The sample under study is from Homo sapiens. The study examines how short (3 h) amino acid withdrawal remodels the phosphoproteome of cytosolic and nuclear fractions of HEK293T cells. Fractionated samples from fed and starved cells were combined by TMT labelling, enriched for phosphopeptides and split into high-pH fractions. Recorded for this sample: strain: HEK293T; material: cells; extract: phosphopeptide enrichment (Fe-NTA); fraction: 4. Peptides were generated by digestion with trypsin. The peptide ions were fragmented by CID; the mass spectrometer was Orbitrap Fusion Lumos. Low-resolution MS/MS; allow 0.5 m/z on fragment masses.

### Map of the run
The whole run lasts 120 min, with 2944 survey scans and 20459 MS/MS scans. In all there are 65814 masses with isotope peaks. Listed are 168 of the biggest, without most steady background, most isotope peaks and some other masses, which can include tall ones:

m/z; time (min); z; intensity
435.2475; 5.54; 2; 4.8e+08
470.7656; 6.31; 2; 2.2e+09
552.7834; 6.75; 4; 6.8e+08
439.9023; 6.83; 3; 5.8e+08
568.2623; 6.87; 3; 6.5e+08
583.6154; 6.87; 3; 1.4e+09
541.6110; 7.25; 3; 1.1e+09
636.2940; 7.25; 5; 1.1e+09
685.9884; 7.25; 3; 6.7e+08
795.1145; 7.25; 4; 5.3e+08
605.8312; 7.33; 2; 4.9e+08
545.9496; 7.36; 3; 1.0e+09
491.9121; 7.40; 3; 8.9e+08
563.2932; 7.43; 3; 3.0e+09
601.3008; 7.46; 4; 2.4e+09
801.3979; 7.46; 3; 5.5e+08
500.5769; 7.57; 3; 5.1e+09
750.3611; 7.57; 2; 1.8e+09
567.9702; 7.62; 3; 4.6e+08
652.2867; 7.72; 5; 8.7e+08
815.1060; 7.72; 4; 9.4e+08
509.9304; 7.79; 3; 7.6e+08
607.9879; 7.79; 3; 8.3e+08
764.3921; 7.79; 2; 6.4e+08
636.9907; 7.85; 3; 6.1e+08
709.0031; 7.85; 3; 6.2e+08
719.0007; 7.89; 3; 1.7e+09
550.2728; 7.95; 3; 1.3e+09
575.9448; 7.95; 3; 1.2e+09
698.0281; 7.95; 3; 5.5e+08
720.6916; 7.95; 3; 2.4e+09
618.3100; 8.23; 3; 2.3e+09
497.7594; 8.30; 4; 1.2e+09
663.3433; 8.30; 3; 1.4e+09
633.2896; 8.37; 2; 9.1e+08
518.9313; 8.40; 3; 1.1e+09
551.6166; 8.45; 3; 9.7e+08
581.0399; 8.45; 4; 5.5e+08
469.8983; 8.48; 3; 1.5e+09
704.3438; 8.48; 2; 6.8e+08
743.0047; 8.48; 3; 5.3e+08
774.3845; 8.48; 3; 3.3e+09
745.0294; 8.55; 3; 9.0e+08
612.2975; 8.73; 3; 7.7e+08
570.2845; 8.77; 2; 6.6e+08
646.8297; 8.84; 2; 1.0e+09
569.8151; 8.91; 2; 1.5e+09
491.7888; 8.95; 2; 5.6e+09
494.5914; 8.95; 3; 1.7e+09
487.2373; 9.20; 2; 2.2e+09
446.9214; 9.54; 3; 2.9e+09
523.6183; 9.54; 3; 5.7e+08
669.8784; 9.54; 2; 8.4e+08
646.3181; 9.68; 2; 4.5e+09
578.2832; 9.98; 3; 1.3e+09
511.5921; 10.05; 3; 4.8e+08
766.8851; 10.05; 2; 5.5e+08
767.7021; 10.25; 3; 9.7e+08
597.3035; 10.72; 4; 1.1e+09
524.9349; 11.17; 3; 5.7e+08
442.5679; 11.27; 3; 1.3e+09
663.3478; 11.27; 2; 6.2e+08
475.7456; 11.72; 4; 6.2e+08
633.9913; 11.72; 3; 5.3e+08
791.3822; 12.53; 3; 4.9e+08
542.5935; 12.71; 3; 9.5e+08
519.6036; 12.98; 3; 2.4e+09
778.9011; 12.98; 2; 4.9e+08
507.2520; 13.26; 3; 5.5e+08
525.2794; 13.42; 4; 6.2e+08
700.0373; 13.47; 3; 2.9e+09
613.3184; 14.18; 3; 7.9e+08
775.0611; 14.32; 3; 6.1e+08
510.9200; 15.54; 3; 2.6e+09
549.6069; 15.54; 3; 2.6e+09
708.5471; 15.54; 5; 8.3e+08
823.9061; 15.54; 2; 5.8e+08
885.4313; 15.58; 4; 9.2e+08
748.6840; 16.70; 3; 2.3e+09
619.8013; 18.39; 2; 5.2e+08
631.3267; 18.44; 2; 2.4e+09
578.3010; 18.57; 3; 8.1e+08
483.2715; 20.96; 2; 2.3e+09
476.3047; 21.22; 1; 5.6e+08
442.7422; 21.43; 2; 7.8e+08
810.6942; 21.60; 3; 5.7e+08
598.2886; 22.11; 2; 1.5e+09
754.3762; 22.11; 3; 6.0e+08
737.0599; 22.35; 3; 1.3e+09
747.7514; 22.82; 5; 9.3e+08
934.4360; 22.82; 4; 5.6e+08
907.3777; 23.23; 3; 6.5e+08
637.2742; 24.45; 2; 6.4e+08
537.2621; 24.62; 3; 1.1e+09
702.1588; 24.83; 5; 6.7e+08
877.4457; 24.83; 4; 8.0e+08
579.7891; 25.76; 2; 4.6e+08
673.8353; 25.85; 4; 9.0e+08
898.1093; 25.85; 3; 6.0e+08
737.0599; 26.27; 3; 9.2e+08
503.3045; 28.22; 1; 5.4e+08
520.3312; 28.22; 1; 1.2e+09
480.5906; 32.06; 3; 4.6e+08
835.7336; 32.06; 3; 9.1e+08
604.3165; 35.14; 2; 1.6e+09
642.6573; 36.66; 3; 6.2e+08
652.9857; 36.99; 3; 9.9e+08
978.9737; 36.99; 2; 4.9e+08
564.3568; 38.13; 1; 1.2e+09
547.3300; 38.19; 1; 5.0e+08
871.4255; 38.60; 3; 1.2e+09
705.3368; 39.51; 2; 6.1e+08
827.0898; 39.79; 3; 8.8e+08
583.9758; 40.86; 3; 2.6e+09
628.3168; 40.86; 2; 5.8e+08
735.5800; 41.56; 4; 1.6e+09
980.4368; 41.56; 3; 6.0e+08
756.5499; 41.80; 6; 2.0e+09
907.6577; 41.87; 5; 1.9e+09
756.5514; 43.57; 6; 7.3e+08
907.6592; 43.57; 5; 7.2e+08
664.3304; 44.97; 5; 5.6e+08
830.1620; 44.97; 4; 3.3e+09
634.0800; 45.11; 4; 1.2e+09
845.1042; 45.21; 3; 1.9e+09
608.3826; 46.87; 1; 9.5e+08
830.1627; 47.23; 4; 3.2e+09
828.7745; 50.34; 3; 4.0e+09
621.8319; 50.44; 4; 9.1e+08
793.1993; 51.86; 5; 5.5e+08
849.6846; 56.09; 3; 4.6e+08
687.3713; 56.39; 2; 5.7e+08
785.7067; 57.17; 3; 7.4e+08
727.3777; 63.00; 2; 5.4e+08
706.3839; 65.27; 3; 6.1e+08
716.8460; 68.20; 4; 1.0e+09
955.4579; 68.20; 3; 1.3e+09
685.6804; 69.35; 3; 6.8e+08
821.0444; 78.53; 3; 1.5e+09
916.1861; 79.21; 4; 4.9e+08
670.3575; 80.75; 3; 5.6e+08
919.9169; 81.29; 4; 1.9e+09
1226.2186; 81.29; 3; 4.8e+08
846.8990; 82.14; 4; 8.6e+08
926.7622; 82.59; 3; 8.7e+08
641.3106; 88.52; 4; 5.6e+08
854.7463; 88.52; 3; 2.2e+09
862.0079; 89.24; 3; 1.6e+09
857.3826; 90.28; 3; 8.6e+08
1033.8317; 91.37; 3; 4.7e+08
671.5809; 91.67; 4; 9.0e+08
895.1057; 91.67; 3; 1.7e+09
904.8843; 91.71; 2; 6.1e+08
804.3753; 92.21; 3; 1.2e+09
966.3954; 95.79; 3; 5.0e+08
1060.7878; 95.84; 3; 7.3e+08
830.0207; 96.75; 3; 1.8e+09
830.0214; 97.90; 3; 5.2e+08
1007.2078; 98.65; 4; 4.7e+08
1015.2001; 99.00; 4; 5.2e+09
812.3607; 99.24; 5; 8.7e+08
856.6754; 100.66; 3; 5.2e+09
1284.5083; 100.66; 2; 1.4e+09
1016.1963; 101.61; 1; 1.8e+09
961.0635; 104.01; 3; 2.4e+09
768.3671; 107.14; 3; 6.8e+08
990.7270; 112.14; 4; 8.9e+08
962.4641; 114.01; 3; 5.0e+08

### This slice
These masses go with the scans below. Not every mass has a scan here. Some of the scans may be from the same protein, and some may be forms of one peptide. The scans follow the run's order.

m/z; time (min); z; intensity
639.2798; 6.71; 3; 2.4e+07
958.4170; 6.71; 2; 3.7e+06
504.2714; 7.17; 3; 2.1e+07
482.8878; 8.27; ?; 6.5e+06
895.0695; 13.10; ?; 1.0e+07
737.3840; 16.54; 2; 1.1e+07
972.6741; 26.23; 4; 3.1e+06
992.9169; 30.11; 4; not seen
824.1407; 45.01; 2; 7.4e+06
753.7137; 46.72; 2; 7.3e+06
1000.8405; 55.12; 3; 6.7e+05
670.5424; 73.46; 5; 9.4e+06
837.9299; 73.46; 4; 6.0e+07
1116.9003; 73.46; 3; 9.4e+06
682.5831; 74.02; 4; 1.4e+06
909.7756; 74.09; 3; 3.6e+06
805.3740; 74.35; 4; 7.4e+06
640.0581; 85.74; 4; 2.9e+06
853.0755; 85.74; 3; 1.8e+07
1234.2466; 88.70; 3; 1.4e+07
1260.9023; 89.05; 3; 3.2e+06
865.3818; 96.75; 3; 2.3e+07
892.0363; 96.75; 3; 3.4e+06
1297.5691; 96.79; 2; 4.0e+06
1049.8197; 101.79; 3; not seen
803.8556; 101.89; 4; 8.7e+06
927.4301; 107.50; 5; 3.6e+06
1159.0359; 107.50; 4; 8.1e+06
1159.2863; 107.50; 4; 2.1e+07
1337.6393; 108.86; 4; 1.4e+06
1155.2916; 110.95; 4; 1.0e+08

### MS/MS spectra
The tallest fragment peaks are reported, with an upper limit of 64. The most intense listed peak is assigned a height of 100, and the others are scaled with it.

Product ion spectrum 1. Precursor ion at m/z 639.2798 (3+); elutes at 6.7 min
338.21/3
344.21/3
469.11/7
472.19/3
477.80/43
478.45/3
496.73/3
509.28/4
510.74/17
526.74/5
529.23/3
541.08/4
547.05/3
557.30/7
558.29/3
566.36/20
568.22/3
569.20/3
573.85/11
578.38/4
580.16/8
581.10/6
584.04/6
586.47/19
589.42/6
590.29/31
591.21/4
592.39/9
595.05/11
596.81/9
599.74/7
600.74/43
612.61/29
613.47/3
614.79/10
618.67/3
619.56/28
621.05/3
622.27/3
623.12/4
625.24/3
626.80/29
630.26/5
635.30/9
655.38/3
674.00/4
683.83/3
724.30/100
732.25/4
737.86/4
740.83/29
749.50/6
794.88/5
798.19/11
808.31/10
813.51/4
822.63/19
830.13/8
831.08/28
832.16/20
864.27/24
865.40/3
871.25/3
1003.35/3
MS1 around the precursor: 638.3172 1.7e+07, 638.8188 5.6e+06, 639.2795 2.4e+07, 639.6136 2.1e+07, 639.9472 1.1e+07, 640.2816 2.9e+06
Peak annotations: {"y2": 338.21, "y4": 509.28, "y5": 566.36, "y8++": 526.74, "b1": 344.21, "b3": 529.23, "b4": 586.47, "b5": 749.50, "b7++": 510.74, "b8++": 592.39, "y6-H3PO4": 635.30, "y8-H3PO4++": 477.80, "y12-H3PO4++": 674.00, "y13-H3PO4++": 737.86, "b9-H3PO4++": 626.80, "b10-H3PO4++": 655.38, "b11-H3PO4++": 683.83, "b12-H3PO4++": 740.83, "b13-H3PO4++": 822.63, "b11-H2O++ or b11-NH3++": 724.30}
Peptide candidates:
  [TMT6plex]-NQGGYDRYS[Phospho]GGNYR (confidence 0.99)
From: RNA-binding protein 3 (RBM3, P98179)

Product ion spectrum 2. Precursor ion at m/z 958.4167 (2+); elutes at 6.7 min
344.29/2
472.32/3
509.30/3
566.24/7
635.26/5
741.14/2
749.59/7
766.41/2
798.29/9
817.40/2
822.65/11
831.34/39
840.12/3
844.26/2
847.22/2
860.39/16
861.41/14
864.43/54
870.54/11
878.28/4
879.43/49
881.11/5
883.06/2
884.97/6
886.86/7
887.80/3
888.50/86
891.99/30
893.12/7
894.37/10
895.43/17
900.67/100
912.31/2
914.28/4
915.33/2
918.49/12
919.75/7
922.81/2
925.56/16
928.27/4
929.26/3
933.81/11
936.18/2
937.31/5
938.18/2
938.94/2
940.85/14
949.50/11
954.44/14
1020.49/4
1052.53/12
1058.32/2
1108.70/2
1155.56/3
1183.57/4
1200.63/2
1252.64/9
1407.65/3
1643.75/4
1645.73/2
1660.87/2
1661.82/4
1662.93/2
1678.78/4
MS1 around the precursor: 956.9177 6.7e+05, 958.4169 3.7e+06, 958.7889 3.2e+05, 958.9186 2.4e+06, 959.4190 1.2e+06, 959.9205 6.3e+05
Same neutral mass as scan 1, at another charge and at about the same time. The peaks in common include scan 1's b1, b5, y4 and y5.
Peak annotations: {"y4": 509.30, "y5": 566.24, "y8": 1052.53, "b1": 344.29, "b2": 472.32, "b5": 749.59, "b6": 864.43, "b7": 1020.49, "b8": 1183.57, "b10": 1407.65, "y6-H3PO4": 635.26, "y7-H3PO4": 798.29, "y7-H2O": 878.28, "y7-NH3": 879.43, "y8-H3PO4": 954.44, "b6-NH3": 847.22, "b9-H3PO4": 1252.64, "b12-H3PO4++": 741.14, "b13-H3PO4": 1643.75, "b13-H3PO4++": 822.65, "a8": 1155.56, "precursor-H2O++": 949.50}
Peptide candidates:
  [TMT6plex]-NQGGYDRYS[Phospho]GGNYR (confidence 0.99)
From: RNA-binding protein 3 (RBM3, P98179)

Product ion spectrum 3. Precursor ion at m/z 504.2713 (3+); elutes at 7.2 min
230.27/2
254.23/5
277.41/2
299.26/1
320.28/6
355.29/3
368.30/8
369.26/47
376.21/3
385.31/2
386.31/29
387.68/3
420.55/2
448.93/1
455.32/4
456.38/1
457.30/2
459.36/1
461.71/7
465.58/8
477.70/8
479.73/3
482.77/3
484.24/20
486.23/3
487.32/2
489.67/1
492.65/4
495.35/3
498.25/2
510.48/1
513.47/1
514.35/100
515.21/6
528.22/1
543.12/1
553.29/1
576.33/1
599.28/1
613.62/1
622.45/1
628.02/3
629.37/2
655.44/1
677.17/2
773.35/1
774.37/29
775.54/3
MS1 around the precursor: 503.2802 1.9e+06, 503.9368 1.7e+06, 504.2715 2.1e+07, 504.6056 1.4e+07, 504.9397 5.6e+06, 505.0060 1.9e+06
Peak annotations: {"y1": 376.21, "y5": 774.37, "y5++": 387.68, "y7++": 514.35, "b2": 484.24, "b4++": 369.26, "b2-H3PO4": 386.31, "b4-H3PO4++": 320.28, "y5 M+1": 775.54}
Peptide candidates:
  [TMT6plex]-SS[Phospho]PRPTAEK[TMT6plex] (confidence 0.90)
  [TMT6plex]-S[Phospho]SPRPTAEK[TMT6plex] (confidence 0.05)
From: AF4/FMR2 family member 4 (AFF4, Q9UHB7)

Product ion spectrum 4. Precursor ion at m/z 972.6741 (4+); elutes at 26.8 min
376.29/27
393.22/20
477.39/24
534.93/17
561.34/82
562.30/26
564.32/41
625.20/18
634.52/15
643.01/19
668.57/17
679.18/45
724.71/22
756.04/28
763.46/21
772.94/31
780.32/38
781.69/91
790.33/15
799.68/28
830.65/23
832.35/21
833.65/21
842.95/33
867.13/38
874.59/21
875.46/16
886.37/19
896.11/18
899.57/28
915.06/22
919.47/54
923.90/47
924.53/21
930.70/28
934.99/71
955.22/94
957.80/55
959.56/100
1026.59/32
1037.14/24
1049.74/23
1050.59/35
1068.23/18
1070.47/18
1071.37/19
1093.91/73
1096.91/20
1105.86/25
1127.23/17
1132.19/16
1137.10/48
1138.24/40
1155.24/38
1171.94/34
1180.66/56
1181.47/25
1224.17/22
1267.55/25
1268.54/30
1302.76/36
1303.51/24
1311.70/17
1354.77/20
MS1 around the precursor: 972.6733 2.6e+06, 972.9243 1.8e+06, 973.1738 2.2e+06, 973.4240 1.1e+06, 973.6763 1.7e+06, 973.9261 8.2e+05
Peak annotations: {"y1": 376.29, "y2": 477.39, "y3": 564.32, "y4": 679.18, "y5": 780.32, "y8++": 534.93, "y10++": 643.01, "y14++": 874.59, "y19++": 1096.91, "b1": 393.22, "b3": 561.34, "b6": 832.35, "b7": 919.47, "b10": 1180.66, "b20++": 1071.37, "b24++": 1302.76, "y5-NH3": 763.46, "b17-H3PO4++": 886.37, "b22-H2O++": 1155.24, "b23-H3PO4++": 1171.94, "b11 or y22++": 1267.55, "y24++ or b12": 1354.77, "b3 M+1": 562.30, "b10 M+1": 1181.47}
Peptide candidates:
  [TMT6plex]-YPAPSSSSSSSSS[Phospho]SSSSSPSSVNYSESNSTDSTK[TMT6plex] (confidence 0.15)
  [TMT6plex]-YPAPSSSSSSSSSS[Phospho]SSSSPSSVNYSESNSTDSTK[TMT6plex] (confidence 0.10)
  [TMT6plex]-YPAPSSSSSSSS[Phospho]SSSSSSPSSVNYSESNSTDSTK[TMT6plex] (confidence 0.10)
  [TMT6plex]-YPAPSSSSSSSSSSSSSS[Phospho]PSSVNYSESNSTDSTK[TMT6plex] (confidence 0.10)
  something unlisted (confidence 0.55)
From: Ran-binding protein 10 (RANBP10, Q6VN20), if the peptide is right

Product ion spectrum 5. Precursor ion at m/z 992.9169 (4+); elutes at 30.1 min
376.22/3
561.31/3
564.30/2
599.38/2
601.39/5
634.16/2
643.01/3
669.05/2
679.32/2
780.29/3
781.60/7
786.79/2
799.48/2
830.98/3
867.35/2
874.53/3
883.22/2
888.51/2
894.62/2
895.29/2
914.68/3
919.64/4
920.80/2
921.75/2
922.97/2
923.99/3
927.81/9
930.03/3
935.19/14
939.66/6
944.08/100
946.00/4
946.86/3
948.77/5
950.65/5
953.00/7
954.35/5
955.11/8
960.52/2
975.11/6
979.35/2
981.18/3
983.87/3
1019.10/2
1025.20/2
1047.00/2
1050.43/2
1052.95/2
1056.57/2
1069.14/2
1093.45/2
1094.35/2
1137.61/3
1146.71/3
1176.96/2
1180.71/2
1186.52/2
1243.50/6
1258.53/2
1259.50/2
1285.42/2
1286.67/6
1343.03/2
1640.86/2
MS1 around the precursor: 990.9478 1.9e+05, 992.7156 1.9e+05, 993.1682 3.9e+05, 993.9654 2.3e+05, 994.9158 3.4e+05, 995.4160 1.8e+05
Peak annotations: {"y1": 376.22, "y3": 564.30, "y4": 679.32, "y5": 780.29, "y6": 867.35, "y9++": 599.38, "y13++": 830.98, "y14++": 874.53, "b3": 561.31, "b9": 1093.45, "y8-H2O": 1050.43, "b18-H3PO4++": 930.03}
Peptide candidates:
  [TMT6plex]-YPAPSSSSSSSSSSSSSS[Phospho]PS[Phospho]SVNYSESNSTDSTK[TMT6plex] with an M+1 precursor (confidence 0.15)
  [TMT6plex]-YPAPSSSSSSSSSSSSSS[Phospho]PSS[Phospho]VNYSESNSTDSTK[TMT6plex] with an M+1 precursor (confidence 0.10)
  [TMT6plex]-YPAPSSSSSSSSS[Phospho]SSSSS[Phospho]PSSVNYSESNSTDSTK[TMT6plex] with an M+1 precursor (confidence 0.05)
  [TMT6plex]-YPAPSSSSSSSSSSSSSS[Phospho]PSSVNYSES[Phospho]NSTDSTK[TMT6plex] with an M+1 precursor (confidence 0.05)
  something unlisted (confidence 0.65)
From: Ran-binding protein 10 (RANBP10, Q6VN20), if the peptide is right

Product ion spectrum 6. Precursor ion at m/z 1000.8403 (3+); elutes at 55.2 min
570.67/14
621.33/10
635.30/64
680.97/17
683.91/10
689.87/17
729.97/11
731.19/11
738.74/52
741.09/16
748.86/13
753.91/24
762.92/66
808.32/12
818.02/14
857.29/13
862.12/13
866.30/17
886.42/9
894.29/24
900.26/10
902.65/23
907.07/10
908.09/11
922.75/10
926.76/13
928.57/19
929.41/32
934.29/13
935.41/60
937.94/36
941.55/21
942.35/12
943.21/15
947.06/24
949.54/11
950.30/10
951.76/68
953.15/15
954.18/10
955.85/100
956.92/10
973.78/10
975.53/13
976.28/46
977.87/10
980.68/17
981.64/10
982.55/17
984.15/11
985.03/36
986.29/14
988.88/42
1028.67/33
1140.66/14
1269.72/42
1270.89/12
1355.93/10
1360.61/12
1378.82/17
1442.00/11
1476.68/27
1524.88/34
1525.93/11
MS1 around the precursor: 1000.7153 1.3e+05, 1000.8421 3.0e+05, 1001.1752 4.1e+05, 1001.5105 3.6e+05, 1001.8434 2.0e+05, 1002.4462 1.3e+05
Peak annotations: {"y9": 1028.67, "y13": 1476.68, "y13++": 738.74, "y15++": 818.02, "y16++": 866.30, "b7": 1140.66, "b8": 1269.72, "b8++": 635.30, "b9++": 683.91, "b11": 1524.88, "b11++": 762.92, "b15-H3PO4++": 937.94, "b8 M+1": 1270.89, "b11 M+1": 1525.93}
Peptide candidates:
  [TMT6plex]-K[TMT6plex]APAGQEEPGTPPSS[Phospho]PLSAEQLDR (confidence 0.60)
  [TMT6plex]-K[TMT6plex]APAGQEEPGTPPS[Phospho]SPLSAEQLDR (confidence 0.25)
From: Uracil-DNA glycosylase (UNG, P13051)

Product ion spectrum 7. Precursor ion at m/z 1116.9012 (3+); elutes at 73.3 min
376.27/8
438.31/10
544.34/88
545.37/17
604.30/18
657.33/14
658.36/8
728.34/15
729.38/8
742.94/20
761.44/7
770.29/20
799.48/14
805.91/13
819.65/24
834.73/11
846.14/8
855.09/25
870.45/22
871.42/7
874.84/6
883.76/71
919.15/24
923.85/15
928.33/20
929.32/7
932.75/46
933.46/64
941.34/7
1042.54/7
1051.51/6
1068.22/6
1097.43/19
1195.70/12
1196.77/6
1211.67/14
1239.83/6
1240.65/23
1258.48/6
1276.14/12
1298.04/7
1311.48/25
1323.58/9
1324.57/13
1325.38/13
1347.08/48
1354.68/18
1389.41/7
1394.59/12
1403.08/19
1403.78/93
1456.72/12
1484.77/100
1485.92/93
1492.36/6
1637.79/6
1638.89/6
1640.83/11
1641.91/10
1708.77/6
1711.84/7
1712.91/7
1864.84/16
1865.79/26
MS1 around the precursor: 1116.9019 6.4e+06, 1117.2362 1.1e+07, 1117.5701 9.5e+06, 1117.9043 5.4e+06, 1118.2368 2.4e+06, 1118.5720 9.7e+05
Peak annotations: {"y1": 376.27, "y3": 544.34, "y4": 657.33, "y5": 728.34, "y6": 799.48, "y7": 870.45, "y9": 1042.54, "y11": 1258.48, "y13": 1484.77, "y13++": 742.94, "y15": 1640.83, "y16": 1711.84, "y26++": 1324.57, "b2": 438.31, "b6": 928.33, "b10": 1323.58, "b14": 1637.79, "b14++": 819.65, "b15": 1708.77, "b15++": 855.09, "b17": 1864.84, "b17++": 933.46, "b25++": 1311.48, "b26++": 1347.08, "b27++": 1403.08, "y11-H2O": 1240.65, "b4-H3PO4": 604.30, "b9-H3PO4": 1097.43, "b15-H3PO4++": 805.91, "b16-H3PO4++": 834.73, "b17-H2O++": 923.85, "b26-H3PO4++": 1298.04, "b14-H3PO4++ or b13++": 770.29, "b16++ or b17-H3PO4++": 883.76, "b27-NH3++ or b27-H2O++": 1394.59, "y3 M+1": 545.37, "y4 M+1": 658.36, "y5 M+1": 729.38, "y7 M+1": 871.42, "b6 M+1": 929.32, "y13 M+1": 1485.92, "b14 M+1": 1638.89, "y15 M+1": 1641.91, "y16 M+1": 1712.91}
Peptide candidates:
  [TMT6plex]-HAPS[Phospho]PEPAVQGTGVAGVPEESGDAAAIPAK[TMT6plex] (confidence 0.98)
From: Uracil-DNA glycosylase (UNG, P13051)

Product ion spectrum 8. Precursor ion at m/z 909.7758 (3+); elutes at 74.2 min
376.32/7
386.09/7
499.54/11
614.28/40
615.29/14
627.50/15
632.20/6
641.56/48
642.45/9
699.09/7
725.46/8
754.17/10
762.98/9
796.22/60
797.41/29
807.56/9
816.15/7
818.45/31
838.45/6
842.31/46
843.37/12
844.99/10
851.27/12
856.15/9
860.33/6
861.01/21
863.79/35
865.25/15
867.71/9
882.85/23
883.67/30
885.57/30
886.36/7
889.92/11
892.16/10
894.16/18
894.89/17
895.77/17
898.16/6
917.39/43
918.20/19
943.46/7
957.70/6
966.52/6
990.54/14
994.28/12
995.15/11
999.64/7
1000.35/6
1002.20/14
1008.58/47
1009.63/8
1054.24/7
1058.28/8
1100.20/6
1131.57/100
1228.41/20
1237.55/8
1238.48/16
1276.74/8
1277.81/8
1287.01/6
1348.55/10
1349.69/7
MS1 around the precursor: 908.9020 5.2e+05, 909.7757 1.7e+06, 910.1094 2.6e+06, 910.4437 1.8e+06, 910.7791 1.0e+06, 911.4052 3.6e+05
Peak annotations: {"y7": 796.22, "y17++": 943.46, "b2": 386.09, "b4": 614.28, "b6": 842.31, "b10++": 641.56, "b12++": 725.46, "b13++": 754.17, "b14++": 818.45, "b15++": 882.85, "y13-H3PO4": 1348.55, "y16-H3PO4++": 816.15, "y19-H3PO4++": 1008.58, "b16-H3PO4++": 917.39, "b22-H3PO4++": 1228.41, "y16++ or y8-H3PO4": 865.25, "y9-H3PO4 or b18-H3PO4++": 994.28, "b4 M+1": 615.29, "y7 M+1": 797.41, "b6 M+1": 843.37, "y13-H3PO4 M+1": 1349.69}
Peptide candidates:
  [TMT6plex]-GVLDLDRPGEPAGEES[Phospho]PGPLQER (confidence 0.99)
From: Histone-lysine N-methyltransferase 2B (KMT2B, Q9UMN6)

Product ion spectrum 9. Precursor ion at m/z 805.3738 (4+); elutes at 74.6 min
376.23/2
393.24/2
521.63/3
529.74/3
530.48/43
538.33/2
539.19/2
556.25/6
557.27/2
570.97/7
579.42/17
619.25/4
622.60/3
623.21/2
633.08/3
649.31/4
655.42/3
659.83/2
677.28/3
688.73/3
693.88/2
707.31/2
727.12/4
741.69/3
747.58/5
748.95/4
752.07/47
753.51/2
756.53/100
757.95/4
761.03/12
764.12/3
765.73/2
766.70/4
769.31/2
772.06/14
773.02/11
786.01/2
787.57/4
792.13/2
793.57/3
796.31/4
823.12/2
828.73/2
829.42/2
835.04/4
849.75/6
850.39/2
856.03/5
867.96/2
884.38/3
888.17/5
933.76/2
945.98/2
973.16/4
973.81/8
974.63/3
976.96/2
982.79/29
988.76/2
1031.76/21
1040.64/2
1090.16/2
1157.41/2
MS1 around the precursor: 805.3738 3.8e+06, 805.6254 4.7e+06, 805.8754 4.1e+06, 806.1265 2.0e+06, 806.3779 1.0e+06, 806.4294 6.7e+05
Peak annotations: {"y4": 556.25, "b1": 393.24, "b3": 619.25, "y4-H2O": 538.33, "b7-H3PO4++": 530.48, "b7++ or y9++": 579.42, "y15++ or b13++": 1031.76, "y4 M+1": 557.27}
Peptide candidates:
  [TMT6plex]-YPESNRT[Phospho]PVK[TMT6plex]PS[Phospho]SVEEEDSFFR (confidence 0.35)
  [TMT6plex]-YPESNRT[Phospho]PVK[TMT6plex]PSS[Phospho]VEEEDSFFR (confidence 0.30)
  [TMT6plex]-YPES[Phospho]NRTPVK[TMT6plex]PS[Phospho]SVEEEDSFFR (confidence 0.15)
  [TMT6plex]-YPES[Phospho]NRTPVK[TMT6plex]PSS[Phospho]VEEEDSFFR (confidence 0.10)
From: AF4/FMR2 family member 4 (AFF4, Q9UHB7)

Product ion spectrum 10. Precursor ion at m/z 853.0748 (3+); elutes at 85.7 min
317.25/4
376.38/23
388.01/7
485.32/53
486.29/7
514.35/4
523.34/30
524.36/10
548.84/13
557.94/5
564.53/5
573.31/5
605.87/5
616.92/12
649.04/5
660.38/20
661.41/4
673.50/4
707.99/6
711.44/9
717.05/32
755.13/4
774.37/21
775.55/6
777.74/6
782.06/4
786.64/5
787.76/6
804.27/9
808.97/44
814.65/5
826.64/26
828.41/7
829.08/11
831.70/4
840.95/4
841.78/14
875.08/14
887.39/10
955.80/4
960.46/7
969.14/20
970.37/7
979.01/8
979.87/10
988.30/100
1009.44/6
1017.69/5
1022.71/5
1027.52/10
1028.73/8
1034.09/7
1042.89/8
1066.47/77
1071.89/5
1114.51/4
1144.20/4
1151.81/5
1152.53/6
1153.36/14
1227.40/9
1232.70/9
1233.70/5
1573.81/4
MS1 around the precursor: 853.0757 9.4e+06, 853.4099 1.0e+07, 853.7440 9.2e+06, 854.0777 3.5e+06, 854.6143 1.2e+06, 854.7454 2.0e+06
Peak annotations: {"y1": 376.38, "y2": 523.34, "y3": 660.38, "y5": 887.39, "y7++": 573.31, "y8": 1232.70, "y8++": 616.92, "y9++": 673.50, "y10++": 717.05, "y12++": 831.70, "y13++": 875.08, "y15++": 988.30, "b1": 317.25, "y10-H2O++": 707.99, "y12-H2O+++": 548.84, "y15-H2O++": 979.01, "y16-H3PO4++": 1022.71, "b3-H3PO4": 485.32, "b5-H3PO4": 711.44, "b8-H3PO4": 1027.52, "b9-H3PO4": 1114.51, "b9-H3PO4++": 557.94, "b16-H3PO4++": 969.14, "b17-H3PO4++": 1042.89, "y4 or y11++": 774.37, "b3-H3PO4 M+1": 486.29, "y2 M+1": 524.36, "y3 M+1": 661.41, "y8 M+1": 1233.70}
Peptide candidates:
  [TMT6plex]-SVS[Phospho]PESNDSISEELNHFK[TMT6plex] (confidence 0.90)
  [TMT6plex]-S[Phospho]VSPESNDSISEELNHFK[TMT6plex] (confidence 0.05)
From: E3 ubiquitin-protein ligase RNF169 (RNF169, Q8NCN4)

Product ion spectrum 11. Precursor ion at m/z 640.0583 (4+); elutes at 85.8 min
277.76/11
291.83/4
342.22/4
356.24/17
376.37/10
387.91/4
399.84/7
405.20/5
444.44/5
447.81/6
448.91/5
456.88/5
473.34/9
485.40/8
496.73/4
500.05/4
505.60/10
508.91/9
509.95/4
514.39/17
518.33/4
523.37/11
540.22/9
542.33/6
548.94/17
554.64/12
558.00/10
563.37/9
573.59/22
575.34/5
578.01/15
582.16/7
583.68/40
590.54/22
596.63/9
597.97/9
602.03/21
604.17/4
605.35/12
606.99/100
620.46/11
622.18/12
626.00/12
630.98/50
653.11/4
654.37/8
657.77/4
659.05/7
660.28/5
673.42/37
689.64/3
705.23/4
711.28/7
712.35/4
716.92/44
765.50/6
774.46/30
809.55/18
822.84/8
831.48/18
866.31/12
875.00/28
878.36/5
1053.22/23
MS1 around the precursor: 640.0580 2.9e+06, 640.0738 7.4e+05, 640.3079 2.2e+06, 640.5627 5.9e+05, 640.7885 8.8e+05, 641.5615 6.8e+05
The same neutral mass as scan 10, in a different charge state and at about the same time. The peaks in common include scan 10's y1, y2, y7++, y9++, y10++, y12++ and y13++.
Peak annotations: {"y1": 376.37, "y2": 523.37, "y4++": 387.91, "y5++": 444.44, "y6++": 508.91, "y7++": 573.59, "y9++": 673.42, "y10++": 716.92, "y12++": 831.48, "y13++": 875.00, "b5": 809.55, "b9++": 606.99, "b3-H3PO4": 485.40, "b9-H3PO4++": 558.00, "b9-H2O++": 597.97, "b10-H2O++": 654.37, "y13+++ or b3": 583.68, "y4 or y11++": 774.46}
Peptide candidates:
  [TMT6plex]-SVS[Phospho]PESNDSISEELNHFK[TMT6plex] (confidence 0.65)
  [TMT6plex]-S[Phospho]VSPESNDSISEELNHFK[TMT6plex] (confidence 0.30)
From: E3 ubiquitin-protein ligase RNF169 (RNF169, Q8NCN4)

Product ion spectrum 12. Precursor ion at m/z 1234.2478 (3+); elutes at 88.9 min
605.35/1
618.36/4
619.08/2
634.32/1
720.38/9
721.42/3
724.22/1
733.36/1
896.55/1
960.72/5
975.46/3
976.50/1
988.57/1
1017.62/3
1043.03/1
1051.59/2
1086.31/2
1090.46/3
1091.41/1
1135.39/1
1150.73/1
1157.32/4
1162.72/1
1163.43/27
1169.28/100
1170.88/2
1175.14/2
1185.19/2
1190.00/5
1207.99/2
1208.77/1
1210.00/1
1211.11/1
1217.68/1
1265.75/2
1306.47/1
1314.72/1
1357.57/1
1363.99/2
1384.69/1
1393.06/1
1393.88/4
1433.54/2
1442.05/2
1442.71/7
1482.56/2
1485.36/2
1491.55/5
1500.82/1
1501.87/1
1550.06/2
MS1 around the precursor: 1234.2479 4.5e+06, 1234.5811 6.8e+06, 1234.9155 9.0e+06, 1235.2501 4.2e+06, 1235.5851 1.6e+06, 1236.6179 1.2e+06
Peak annotations: {"y6": 975.46, "y7": 1090.46, "y22++": 1491.55, "b4": 720.38, "b7++": 618.36, "b14++": 960.72, "y22-H3PO4++": 1442.05, "b4 M+1": 721.42, "y6 M+1": 976.50, "y7 M+1": 1091.41}
Peptide candidates:
  [TMT6plex]-YLVDGTK[TMT6plex]PNAGSEEIS[Phospho]S[Phospho]EDDELVEEK[TMT6plex] (confidence 0.50)
  [TMT6plex]-YLVDGTK[TMT6plex]PNAGS[Phospho]EEISS[Phospho]EDDELVEEK[TMT6plex] (confidence 0.30)
  [TMT6plex]-YLVDGTK[TMT6plex]PNAGS[Phospho]EEIS[Phospho]SEDDELVEEK[TMT6plex] (confidence 0.15)
From: Protein AATF (AATF, Q9NY61)

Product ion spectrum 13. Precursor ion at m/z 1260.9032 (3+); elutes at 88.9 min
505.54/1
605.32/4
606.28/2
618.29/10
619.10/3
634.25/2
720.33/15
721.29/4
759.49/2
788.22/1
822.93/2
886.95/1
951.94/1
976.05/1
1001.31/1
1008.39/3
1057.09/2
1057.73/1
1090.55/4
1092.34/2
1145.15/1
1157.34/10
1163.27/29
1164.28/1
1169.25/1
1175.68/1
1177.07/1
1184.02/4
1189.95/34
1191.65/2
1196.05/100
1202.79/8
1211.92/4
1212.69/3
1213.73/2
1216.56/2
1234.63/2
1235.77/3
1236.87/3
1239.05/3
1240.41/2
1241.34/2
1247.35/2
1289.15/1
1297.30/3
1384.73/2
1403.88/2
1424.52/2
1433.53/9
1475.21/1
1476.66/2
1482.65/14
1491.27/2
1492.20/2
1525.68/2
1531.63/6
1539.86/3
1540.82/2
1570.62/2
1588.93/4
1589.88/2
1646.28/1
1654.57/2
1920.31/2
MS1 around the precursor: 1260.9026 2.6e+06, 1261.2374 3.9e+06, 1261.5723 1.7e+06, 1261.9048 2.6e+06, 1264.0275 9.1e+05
Peak annotations: {"y3": 634.25, "y7": 1090.55, "y22++": 1531.63, "b3": 605.32, "b4": 720.33, "b7": 1235.77, "b7++": 618.29, "y11-H3PO4": 1570.62, "y22-H3PO4++": 1482.65, "y23-H3PO4++": 1539.86, "b15-H3PO4++": 1008.39, "b19-H3PO4++": 1297.30, "b23-H3PO4++": 1525.68, "b25-H3PO4++": 1654.57, "b3 M+1": 606.28, "b4 M+1": 721.29}
Peptide candidates:
  [TMT6plex]-YLVDGTK[TMT6plex]PNAGS[Phospho]EEIS[Phospho]S[Phospho]EDDELVEEK[TMT6plex] (confidence 0.90)
From: Protein AATF (AATF, Q9NY61)

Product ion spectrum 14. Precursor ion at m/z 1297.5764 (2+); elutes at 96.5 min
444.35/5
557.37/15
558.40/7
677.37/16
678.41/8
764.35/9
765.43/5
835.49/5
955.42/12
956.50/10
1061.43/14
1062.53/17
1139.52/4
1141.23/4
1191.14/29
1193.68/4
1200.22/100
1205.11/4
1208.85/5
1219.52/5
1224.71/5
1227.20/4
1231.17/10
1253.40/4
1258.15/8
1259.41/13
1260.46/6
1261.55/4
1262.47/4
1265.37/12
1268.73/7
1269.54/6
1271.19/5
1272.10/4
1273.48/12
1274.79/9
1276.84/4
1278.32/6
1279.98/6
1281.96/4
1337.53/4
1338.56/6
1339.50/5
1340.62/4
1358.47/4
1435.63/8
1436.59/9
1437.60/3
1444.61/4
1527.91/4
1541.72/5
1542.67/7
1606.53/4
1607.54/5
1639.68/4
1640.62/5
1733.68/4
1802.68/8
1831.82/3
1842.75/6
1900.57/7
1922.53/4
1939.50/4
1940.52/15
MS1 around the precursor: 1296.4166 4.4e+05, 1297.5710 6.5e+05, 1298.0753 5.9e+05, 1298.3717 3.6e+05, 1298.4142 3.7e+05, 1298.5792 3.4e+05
Peak annotations: {"y7": 677.37, "y8": 764.35, "y9": 835.49, "y11": 1061.43, "y15": 1639.68, "y17": 1940.52, "b2": 444.35, "b3": 557.37, "b6": 955.42, "y13-H3PO4": 1259.41, "y15-H3PO4": 1541.72, "y17-H3PO4": 1842.75, "y17-H2O": 1922.53, "b8-H3PO4": 1139.52, "b8-H2O": 1219.52, "b9-H3PO4": 1268.73, "b10-H3PO4": 1435.63, "a9": 1338.56, "a13": 1802.68, "b3 M+1": 558.40, "y7 M+1": 678.41, "y8 M+1": 765.43, "y13-H3PO4 M+1": 1260.46, "b9-H3PO4 M+1": 1269.54}
Peptide candidates:
  [TMT6plex]-TLLPWDS[Phospho]DES[Phospho]PEASPGPPGPR (confidence 0.99)
From: Histone-lysine N-methyltransferase 2B (KMT2B, Q9UMN6)

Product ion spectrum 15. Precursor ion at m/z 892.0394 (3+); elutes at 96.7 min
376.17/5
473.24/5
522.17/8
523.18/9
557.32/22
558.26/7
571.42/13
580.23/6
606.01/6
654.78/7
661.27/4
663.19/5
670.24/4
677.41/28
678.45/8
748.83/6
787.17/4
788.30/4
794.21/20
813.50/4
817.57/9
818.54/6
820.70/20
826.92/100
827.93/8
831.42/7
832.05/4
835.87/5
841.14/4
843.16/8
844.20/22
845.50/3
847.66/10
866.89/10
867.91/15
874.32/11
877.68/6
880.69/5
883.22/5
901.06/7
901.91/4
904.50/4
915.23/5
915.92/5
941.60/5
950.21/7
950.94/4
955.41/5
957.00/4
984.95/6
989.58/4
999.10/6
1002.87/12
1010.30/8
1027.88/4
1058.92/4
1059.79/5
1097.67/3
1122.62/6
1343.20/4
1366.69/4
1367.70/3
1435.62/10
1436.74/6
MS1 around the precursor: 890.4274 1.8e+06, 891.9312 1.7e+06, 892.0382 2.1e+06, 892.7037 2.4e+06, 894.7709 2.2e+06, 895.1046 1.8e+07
Against scan 14, the neutral mass is about 79.96 Da heavier. Recurring here: scan 14's b3, b6 and y7. Shifted by that mass: scan 14's y8 to 844.20, y9 to 915.23.
Peak annotations: {"y5": 523.18, "y6": 580.23, "y7": 677.41, "y8": 844.20, "y9": 915.23, "y11++": 571.42, "y12++": 654.78, "b3": 557.32, "b6": 955.41, "b7": 1122.62, "b9": 1366.69, "b13++": 915.92, "y9-H3PO4": 817.57, "y11-H3PO4++": 522.17, "y13-H3PO4++": 670.24, "y18-H3PO4++": 1010.30, "b10-H3PO4": 1435.62, "b12-H3PO4++": 831.42, "b13-H3PO4++": 866.89, "b3 M+1": 558.26, "y7 M+1": 678.45, "y9-H3PO4 M+1": 818.54, "b9 M+1": 1367.70, "b10-H3PO4 M+1": 1436.74}
Peptide candidates:
  [TMT6plex]-TLLPWDS[Phospho]DES[Phospho]PEAS[Phospho]PGPPGPR (confidence 0.95)
From: Histone-lysine N-methyltransferase 2B (KMT2B, Q9UMN6)

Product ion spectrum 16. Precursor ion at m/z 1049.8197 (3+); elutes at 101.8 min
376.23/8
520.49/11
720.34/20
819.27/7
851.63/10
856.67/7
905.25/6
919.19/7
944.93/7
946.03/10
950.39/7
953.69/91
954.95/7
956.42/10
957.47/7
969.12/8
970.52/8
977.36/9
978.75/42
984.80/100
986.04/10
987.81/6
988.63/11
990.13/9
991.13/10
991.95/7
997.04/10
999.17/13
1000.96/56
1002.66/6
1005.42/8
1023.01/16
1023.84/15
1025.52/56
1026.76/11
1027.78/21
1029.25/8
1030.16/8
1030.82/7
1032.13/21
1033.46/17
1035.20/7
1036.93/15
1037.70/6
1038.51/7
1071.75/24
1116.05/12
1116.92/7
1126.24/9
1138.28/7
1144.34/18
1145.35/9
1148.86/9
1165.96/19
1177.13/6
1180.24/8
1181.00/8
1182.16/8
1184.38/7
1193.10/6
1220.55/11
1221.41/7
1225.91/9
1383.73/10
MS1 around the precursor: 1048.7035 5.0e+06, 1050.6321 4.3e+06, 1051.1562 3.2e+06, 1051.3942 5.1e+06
Peak annotations: {"y1": 376.23, "y3": 520.49, "y5": 720.34, "y7": 956.42, "y14++": 856.67, "y15++": 905.25, "y16++": 953.69, "y17++": 1036.93, "y19++": 1138.28, "b7-H3PO4": 977.36, "b8-H3PO4": 1144.34, "b18-H3PO4++": 1116.05, "b19-H3PO4++": 1165.96, "y7 M+1": 957.47, "b8-H3PO4 M+1": 1145.35}
Peptide candidates:
  [TMT6plex]-LEAS[Phospho]YSDS[Phospho]PPGEEDLLVHVAEGSK[TMT6plex] (confidence 0.55)
  [TMT6plex]-LEASYS[Phospho]DS[Phospho]PPGEEDLLVHVAEGSK[TMT6plex] (confidence 0.25)
  [TMT6plex]-LEASY[Phospho]SDS[Phospho]PPGEEDLLVHVAEGSK[TMT6plex] (confidence 0.05)
  something unlisted (confidence 0.15)
From: Autophagy-related protein 9A (ATG9A, Q7Z3C6)

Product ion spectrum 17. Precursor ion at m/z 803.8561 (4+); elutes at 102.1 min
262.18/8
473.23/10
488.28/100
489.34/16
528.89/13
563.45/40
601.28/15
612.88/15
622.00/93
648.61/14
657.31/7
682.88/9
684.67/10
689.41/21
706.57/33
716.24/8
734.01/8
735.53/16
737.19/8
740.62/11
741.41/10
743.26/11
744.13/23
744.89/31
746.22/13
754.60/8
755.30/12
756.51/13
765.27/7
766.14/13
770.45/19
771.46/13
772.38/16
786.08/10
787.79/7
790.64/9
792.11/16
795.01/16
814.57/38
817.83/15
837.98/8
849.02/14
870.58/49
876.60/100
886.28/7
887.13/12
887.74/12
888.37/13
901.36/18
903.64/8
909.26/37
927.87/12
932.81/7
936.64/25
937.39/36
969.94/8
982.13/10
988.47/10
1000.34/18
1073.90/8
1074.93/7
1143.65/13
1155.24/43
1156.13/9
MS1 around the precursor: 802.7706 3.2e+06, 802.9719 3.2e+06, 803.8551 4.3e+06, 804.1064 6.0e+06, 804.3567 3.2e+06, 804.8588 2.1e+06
Peak annotations: {"y2": 262.18, "y4": 488.28, "y5": 601.28, "y7": 772.38, "y9": 988.47, "y15++": 817.83, "y16++": 901.36, "b6": 886.28, "b11++": 706.57, "y7-NH3": 755.30, "b9-H3PO4": 1143.65, "b11-H3PO4++": 657.31, "b13-H3PO4++": 814.57, "b16-H2O++": 982.13, "y4 M+1": 489.34}
Peptide candidates:
  [TMT6plex]-LLDLSDS[Phospho]TSVAS[Phospho]FPSADETDGNLPESR (confidence 0.50)
  [TMT6plex]-LLDLSDST[Phospho]SVAS[Phospho]FPSADETDGNLPESR (confidence 0.15)
  [TMT6plex]-LLDLSDSTS[Phospho]VAS[Phospho]FPSADETDGNLPESR (confidence 0.10)
  [TMT6plex]-LLDLSDS[Phospho]TSVASFPS[Phospho]ADETDGNLPESR (confidence 0.05)
  something unlisted (confidence 0.20)
From: Rho-associated protein kinase 1 (ROCK1, Q13464)

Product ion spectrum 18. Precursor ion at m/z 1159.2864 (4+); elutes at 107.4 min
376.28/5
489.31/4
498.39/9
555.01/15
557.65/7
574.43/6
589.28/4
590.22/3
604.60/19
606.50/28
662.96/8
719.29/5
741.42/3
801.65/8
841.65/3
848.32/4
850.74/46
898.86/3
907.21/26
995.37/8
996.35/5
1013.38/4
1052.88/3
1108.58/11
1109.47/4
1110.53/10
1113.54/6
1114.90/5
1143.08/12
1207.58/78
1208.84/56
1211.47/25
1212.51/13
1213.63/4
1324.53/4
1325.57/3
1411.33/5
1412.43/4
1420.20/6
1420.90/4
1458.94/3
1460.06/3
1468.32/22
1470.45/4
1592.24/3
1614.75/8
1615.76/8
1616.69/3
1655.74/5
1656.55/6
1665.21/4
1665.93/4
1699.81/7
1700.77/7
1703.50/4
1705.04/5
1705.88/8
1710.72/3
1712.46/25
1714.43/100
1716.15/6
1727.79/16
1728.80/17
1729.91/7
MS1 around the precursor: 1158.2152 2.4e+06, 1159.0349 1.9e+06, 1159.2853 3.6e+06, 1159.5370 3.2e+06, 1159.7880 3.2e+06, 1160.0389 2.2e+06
Peak annotations: {"y1": 376.28, "y3": 574.43, "y4": 741.42, "y8": 1211.47, "y8++": 606.50, "y9": 1324.53, "y9++": 662.96, "y12": 1699.81, "y12++": 850.74, "y13++": 907.21, "y22++": 1420.20, "y25++": 1592.24, "y27++": 1714.43, "b5": 719.29, "b6": 848.32, "b7": 995.37, "b7++": 498.39, "b8": 1108.58, "b8++": 555.01, "b9": 1207.58, "b9++": 604.60, "b18++": 1110.53, "b24++": 1468.32, "b27++": 1655.74, "b28++": 1712.46, "y8-H3PO4": 1113.54, "y19-H3PO4++": 1208.84, "y27-H3PO4++": 1665.21, "b7 M+1": 996.35, "b8 M+1": 1109.47, "y8 M+1": 1212.51, "y9 M+1": 1325.57, "y12 M+1": 1700.77}
Peptide candidates:
  [TMT6plex]-SESGEEM[Oxidation]LVPFQDTPVEVEQN[Deamidated]TELPDYLPEDES[Phospho]PTK[TMT6plex] (confidence 0.55)
  [TMT6plex]-SESGEEM[Oxidation]LVPFQDTPVEVEQNTELPDYLPEDES[Phospho]PTK[TMT6plex] with an M+1 precursor (confidence 0.20)
  [TMT6plex]-SESGEEM[Oxidation]LVPFQDTPVEVEQ[Deamidated]NTELPDYLPEDES[Phospho]PTK[TMT6plex] (confidence 0.10)
  something unlisted (confidence 0.15)
From: Armadillo repeat-containing protein 1 (ARMC1, Q9NVT9)

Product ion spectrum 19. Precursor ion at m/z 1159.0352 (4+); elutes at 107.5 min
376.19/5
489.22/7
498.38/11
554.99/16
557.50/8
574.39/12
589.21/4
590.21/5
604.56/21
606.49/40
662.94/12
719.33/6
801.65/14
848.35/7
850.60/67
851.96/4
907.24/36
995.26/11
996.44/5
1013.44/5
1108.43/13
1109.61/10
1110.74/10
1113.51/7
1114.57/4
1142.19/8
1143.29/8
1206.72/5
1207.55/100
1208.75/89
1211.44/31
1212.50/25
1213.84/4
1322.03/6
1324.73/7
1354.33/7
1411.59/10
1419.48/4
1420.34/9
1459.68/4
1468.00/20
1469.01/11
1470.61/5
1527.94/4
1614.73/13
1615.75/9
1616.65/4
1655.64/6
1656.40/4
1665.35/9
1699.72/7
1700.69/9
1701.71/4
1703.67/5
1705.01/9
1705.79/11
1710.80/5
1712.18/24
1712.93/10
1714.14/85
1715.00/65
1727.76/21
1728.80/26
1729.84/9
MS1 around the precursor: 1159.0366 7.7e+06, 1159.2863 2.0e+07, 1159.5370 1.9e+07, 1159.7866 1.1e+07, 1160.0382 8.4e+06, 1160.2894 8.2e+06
Peak annotations: {"y1": 376.19, "y3": 574.39, "y8": 1211.44, "y8++": 606.49, "y9": 1324.73, "y9++": 662.94, "y12": 1699.72, "y12++": 850.60, "y13++": 907.24, "y17++": 1143.29, "y22++": 1419.48, "y24++": 1527.94, "y26++": 1665.35, "y27++": 1714.14, "b4": 590.21, "b5": 719.33, "b6": 848.35, "b7": 995.26, "b7++": 498.38, "b8": 1108.43, "b8++": 554.99, "b18++": 1110.74, "b23++": 1411.59, "b24++": 1468.00, "b28++": 1712.18, "y8-H3PO4": 1113.51, "y8-H3PO4++ or y7++": 557.50, "y11++ or y12-H3PO4++": 801.65, "b9 or y18++": 1207.55, "b7 M+1": 996.44, "b8 M+1": 1109.61, "y8 M+1": 1212.50, "y12 M+1": 1700.69}
Peptide candidates:
  [TMT6plex]-SESGEEM[Oxidation]LVPFQDTPVEVEQNTELPDYLPEDES[Phospho]PTK[TMT6plex] (confidence 0.98)
From: Armadillo repeat-containing protein 1 (ARMC1, Q9NVT9)

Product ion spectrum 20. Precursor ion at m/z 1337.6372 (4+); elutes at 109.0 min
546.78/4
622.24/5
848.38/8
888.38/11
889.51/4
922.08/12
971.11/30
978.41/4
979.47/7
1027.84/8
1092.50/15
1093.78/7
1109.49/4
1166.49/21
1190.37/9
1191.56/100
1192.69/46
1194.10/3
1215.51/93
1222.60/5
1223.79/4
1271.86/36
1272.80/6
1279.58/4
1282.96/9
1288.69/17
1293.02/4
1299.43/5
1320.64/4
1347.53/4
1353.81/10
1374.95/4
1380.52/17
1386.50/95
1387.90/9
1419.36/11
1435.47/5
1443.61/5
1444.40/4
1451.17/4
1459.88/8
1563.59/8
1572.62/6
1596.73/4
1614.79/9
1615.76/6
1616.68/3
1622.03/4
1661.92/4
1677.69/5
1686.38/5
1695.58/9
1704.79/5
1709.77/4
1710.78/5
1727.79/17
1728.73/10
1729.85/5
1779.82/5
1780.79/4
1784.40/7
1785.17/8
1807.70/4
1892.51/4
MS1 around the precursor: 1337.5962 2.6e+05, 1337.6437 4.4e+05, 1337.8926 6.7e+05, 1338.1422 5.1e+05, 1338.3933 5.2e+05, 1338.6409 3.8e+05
Peak annotations: {"y12++": 971.11, "y13++": 1027.84, "y16++": 1215.51, "y17++": 1271.86, "y20++": 1443.61, "y23++": 1622.03, "y24++": 1686.38, "y26++": 1784.40, "y26+++": 1190.37, "y28++": 1892.51, "y30+++": 1353.81, "y32+++": 1419.36, "b6": 848.38, "b7": 979.47, "b8": 1092.50, "b9": 1191.56, "b10": 1288.69, "b14": 1779.82, "b24++": 1459.88, "y12-H3PO4++": 922.08, "y15++ or y16-H3PO4++": 1166.49, "b9 M+1": 1192.69, "b14 M+1": 1780.79}
Peptide candidates:
  [TMT6plex]-SESGEEMLVPFQDTPVEVEQNTELPDYLPEDES[Phospho]PTK[TMT6plex]EQDK[TMT6plex] with an M+1 precursor (confidence 0.85)
  [TMT6plex]-SESGEEMLVPFQDTPVEVEQNTELPDYLPEDESPT[Phospho]K[TMT6plex]EQDK[TMT6plex] with an M+1 precursor (confidence 0.10)
From: Armadillo repeat-containing protein 1 (ARMC1, Q9NVT9)

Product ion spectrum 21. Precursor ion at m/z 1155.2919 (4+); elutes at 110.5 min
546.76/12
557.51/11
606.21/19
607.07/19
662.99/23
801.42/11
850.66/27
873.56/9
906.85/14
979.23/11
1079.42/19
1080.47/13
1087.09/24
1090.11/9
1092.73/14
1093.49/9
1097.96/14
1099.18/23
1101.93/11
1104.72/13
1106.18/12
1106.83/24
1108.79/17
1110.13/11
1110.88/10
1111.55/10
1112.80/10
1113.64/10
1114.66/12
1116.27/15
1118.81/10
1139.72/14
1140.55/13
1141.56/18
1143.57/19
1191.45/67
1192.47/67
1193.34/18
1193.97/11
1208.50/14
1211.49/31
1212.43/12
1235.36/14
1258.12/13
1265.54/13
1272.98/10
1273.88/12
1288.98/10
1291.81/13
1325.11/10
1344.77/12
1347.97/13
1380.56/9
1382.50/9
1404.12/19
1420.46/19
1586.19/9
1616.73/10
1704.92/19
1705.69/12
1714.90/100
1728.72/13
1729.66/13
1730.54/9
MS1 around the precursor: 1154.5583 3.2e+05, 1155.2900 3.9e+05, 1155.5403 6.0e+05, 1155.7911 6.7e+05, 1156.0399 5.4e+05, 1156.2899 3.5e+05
Peak annotations: {"y7": 1114.66, "y8": 1211.49, "y8++": 606.21, "y9++": 662.99, "y13++": 906.85, "b7": 979.23, "b9": 1191.45, "y13-H3PO4": 1714.90, "y8 M+1": 1212.43}
Peptide candidates:
  [TMT6plex]-SESGEEMLVPFQDTPVEVEQNTELPDYLPEDES[Phospho]PTK[TMT6plex] with an M+1 precursor (confidence 0.75)
  [TMT6plex]-SESGEEMLVPFQDTPVEVEQNTELPDYLPEDESPT[Phospho]K[TMT6plex] with an M+1 precursor (confidence 0.10)
  something unlisted (confidence 0.15)
From: Armadillo repeat-containing protein 1 (ARMC1, Q9NVT9)

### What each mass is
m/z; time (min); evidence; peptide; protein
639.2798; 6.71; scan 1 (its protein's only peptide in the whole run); [TMT6plex]-NQGGYDRYS[Phospho]GGNYR; RBM3 (rests on one peptide)
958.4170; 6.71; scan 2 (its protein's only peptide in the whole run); [TMT6plex]-NQGGYDRYS[Phospho]GGNYR; RBM3 (rests on one peptide)
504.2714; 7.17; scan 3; [TMT6plex]-SS[Phospho]PRPTAEK[TMT6plex] (site uncertain); AFF4
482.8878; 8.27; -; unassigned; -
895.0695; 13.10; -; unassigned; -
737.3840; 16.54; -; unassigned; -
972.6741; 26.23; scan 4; [TMT6plex]-YPAPSSSSSSSSS[Phospho]SSSSSPSSVNYSESNSTDSTK[TMT6plex] (only a guess); RANBP10, if the peptide is right
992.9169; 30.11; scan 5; [TMT6plex]-YPAPSSSSSSSSSSSSSS[Phospho]PS[Phospho]SVNYSESNSTDSTK[TMT6plex] with an M+1 precursor (only a guess); RANBP10, if the peptide is right
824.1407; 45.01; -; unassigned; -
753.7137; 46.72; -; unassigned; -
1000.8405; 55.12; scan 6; [TMT6plex]-K[TMT6plex]APAGQEEPGTPPSS[Phospho]PLSAEQLDR (site uncertain); UNG
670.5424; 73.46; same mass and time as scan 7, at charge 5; [TMT6plex]-HAPS[Phospho]PEPAVQGTGVAGVPEESGDAAAIPAK[TMT6plex]; UNG
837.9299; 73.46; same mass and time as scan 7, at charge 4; [TMT6plex]-HAPS[Phospho]PEPAVQGTGVAGVPEESGDAAAIPAK[TMT6plex]; UNG
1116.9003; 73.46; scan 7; [TMT6plex]-HAPS[Phospho]PEPAVQGTGVAGVPEESGDAAAIPAK[TMT6plex]; UNG
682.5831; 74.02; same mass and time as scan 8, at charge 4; [TMT6plex]-GVLDLDRPGEPAGEES[Phospho]PGPLQER; KMT2B
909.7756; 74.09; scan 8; [TMT6plex]-GVLDLDRPGEPAGEES[Phospho]PGPLQER; KMT2B
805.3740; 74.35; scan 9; [TMT6plex]-YPESNRT[Phospho]PVK[TMT6plex]PS[Phospho]SVEEEDSFFR (site uncertain); AFF4
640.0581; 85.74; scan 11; [TMT6plex]-SVS[Phospho]PESNDSISEELNHFK[TMT6plex] (site uncertain); RNF169
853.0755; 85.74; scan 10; [TMT6plex]-SVS[Phospho]PESNDSISEELNHFK[TMT6plex] (site uncertain); RNF169
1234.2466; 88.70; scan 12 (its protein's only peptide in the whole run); [TMT6plex]-YLVDGTK[TMT6plex]PNAGSEEIS[Phospho]S[Phospho]EDDELVEEK[TMT6plex] (site uncertain); AATF (rests on one peptide)
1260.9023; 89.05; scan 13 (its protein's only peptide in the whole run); [TMT6plex]-YLVDGTK[TMT6plex]PNAGS[Phospho]EEIS[Phospho]S[Phospho]EDDELVEEK[TMT6plex]; AATF (rests on one peptide)
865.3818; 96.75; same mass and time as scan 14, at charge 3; [TMT6plex]-TLLPWDS[Phospho]DES[Phospho]PEASPGPPGPR; KMT2B
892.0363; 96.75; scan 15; [TMT6plex]-TLLPWDS[Phospho]DES[Phospho]PEAS[Phospho]PGPPGPR; KMT2B
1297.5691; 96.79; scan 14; [TMT6plex]-TLLPWDS[Phospho]DES[Phospho]PEASPGPPGPR; KMT2B
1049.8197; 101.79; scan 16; [TMT6plex]-LEAS[Phospho]YSDS[Phospho]PPGEEDLLVHVAEGSK[TMT6plex] (site uncertain); ATG9A
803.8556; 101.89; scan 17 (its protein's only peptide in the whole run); [TMT6plex]-LLDLSDS[Phospho]TSVAS[Phospho]FPSADETDGNLPESR (site uncertain); ROCK1 (rests on one peptide)
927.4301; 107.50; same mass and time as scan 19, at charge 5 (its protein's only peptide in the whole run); [TMT6plex]-SESGEEM[Oxidation]LVPFQDTPVEVEQNTELPDYLPEDES[Phospho]PTK[TMT6plex]; ARMC1 (rests on one peptide)
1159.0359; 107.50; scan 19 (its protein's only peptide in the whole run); [TMT6plex]-SESGEEM[Oxidation]LVPFQDTPVEVEQNTELPDYLPEDES[Phospho]PTK[TMT6plex]; ARMC1 (rests on one peptide)
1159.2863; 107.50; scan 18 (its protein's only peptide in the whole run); [TMT6plex]-SESGEEM[Oxidation]LVPFQDTPVEVEQN[Deamidated]TELPDYLPEDES[Phospho]PTK[TMT6plex] (uncertain); ARMC1 (rests on one peptide)
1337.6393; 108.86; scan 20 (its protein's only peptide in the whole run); [TMT6plex]-SESGEEMLVPFQDTPVEVEQNTELPDYLPEDES[Phospho]PTK[TMT6plex]EQDK[TMT6plex] with an M+1 precursor (site uncertain); ARMC1 (rests on one peptide)
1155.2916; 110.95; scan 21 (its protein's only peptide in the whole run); [TMT6plex]-SESGEEMLVPFQDTPVEVEQNTELPDYLPEDES[Phospho]PTK[TMT6plex] with an M+1 precursor (site uncertain); ARMC1 (rests on one peptide)

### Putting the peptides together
- Scans 3 and 9: 2 peptides of AF4/FMR2 family member 4 (AFF4, Q9UHB7). These scans cover residues 619-627 and 668-689 of its 1163 residues.
- Scans 6 and 7: 2 peptides of Uracil-DNA glycosylase (UNG, P13051). These scans cover residues 20-73 of its 313 residues.
- Scans 8, 14 and 15: 2 peptides of Histone-lysine N-methyltransferase 2B (KMT2B, Q9UMN6). These scans cover residues 1026-1046 and 2333-2355 of its 2715 residues.
- Scans 18, 19, 20 and 21: 2 peptides of Armadillo repeat-containing protein 1 (ARMC1, Q9NVT9). These scans cover residues 214-253 of its 282 residues.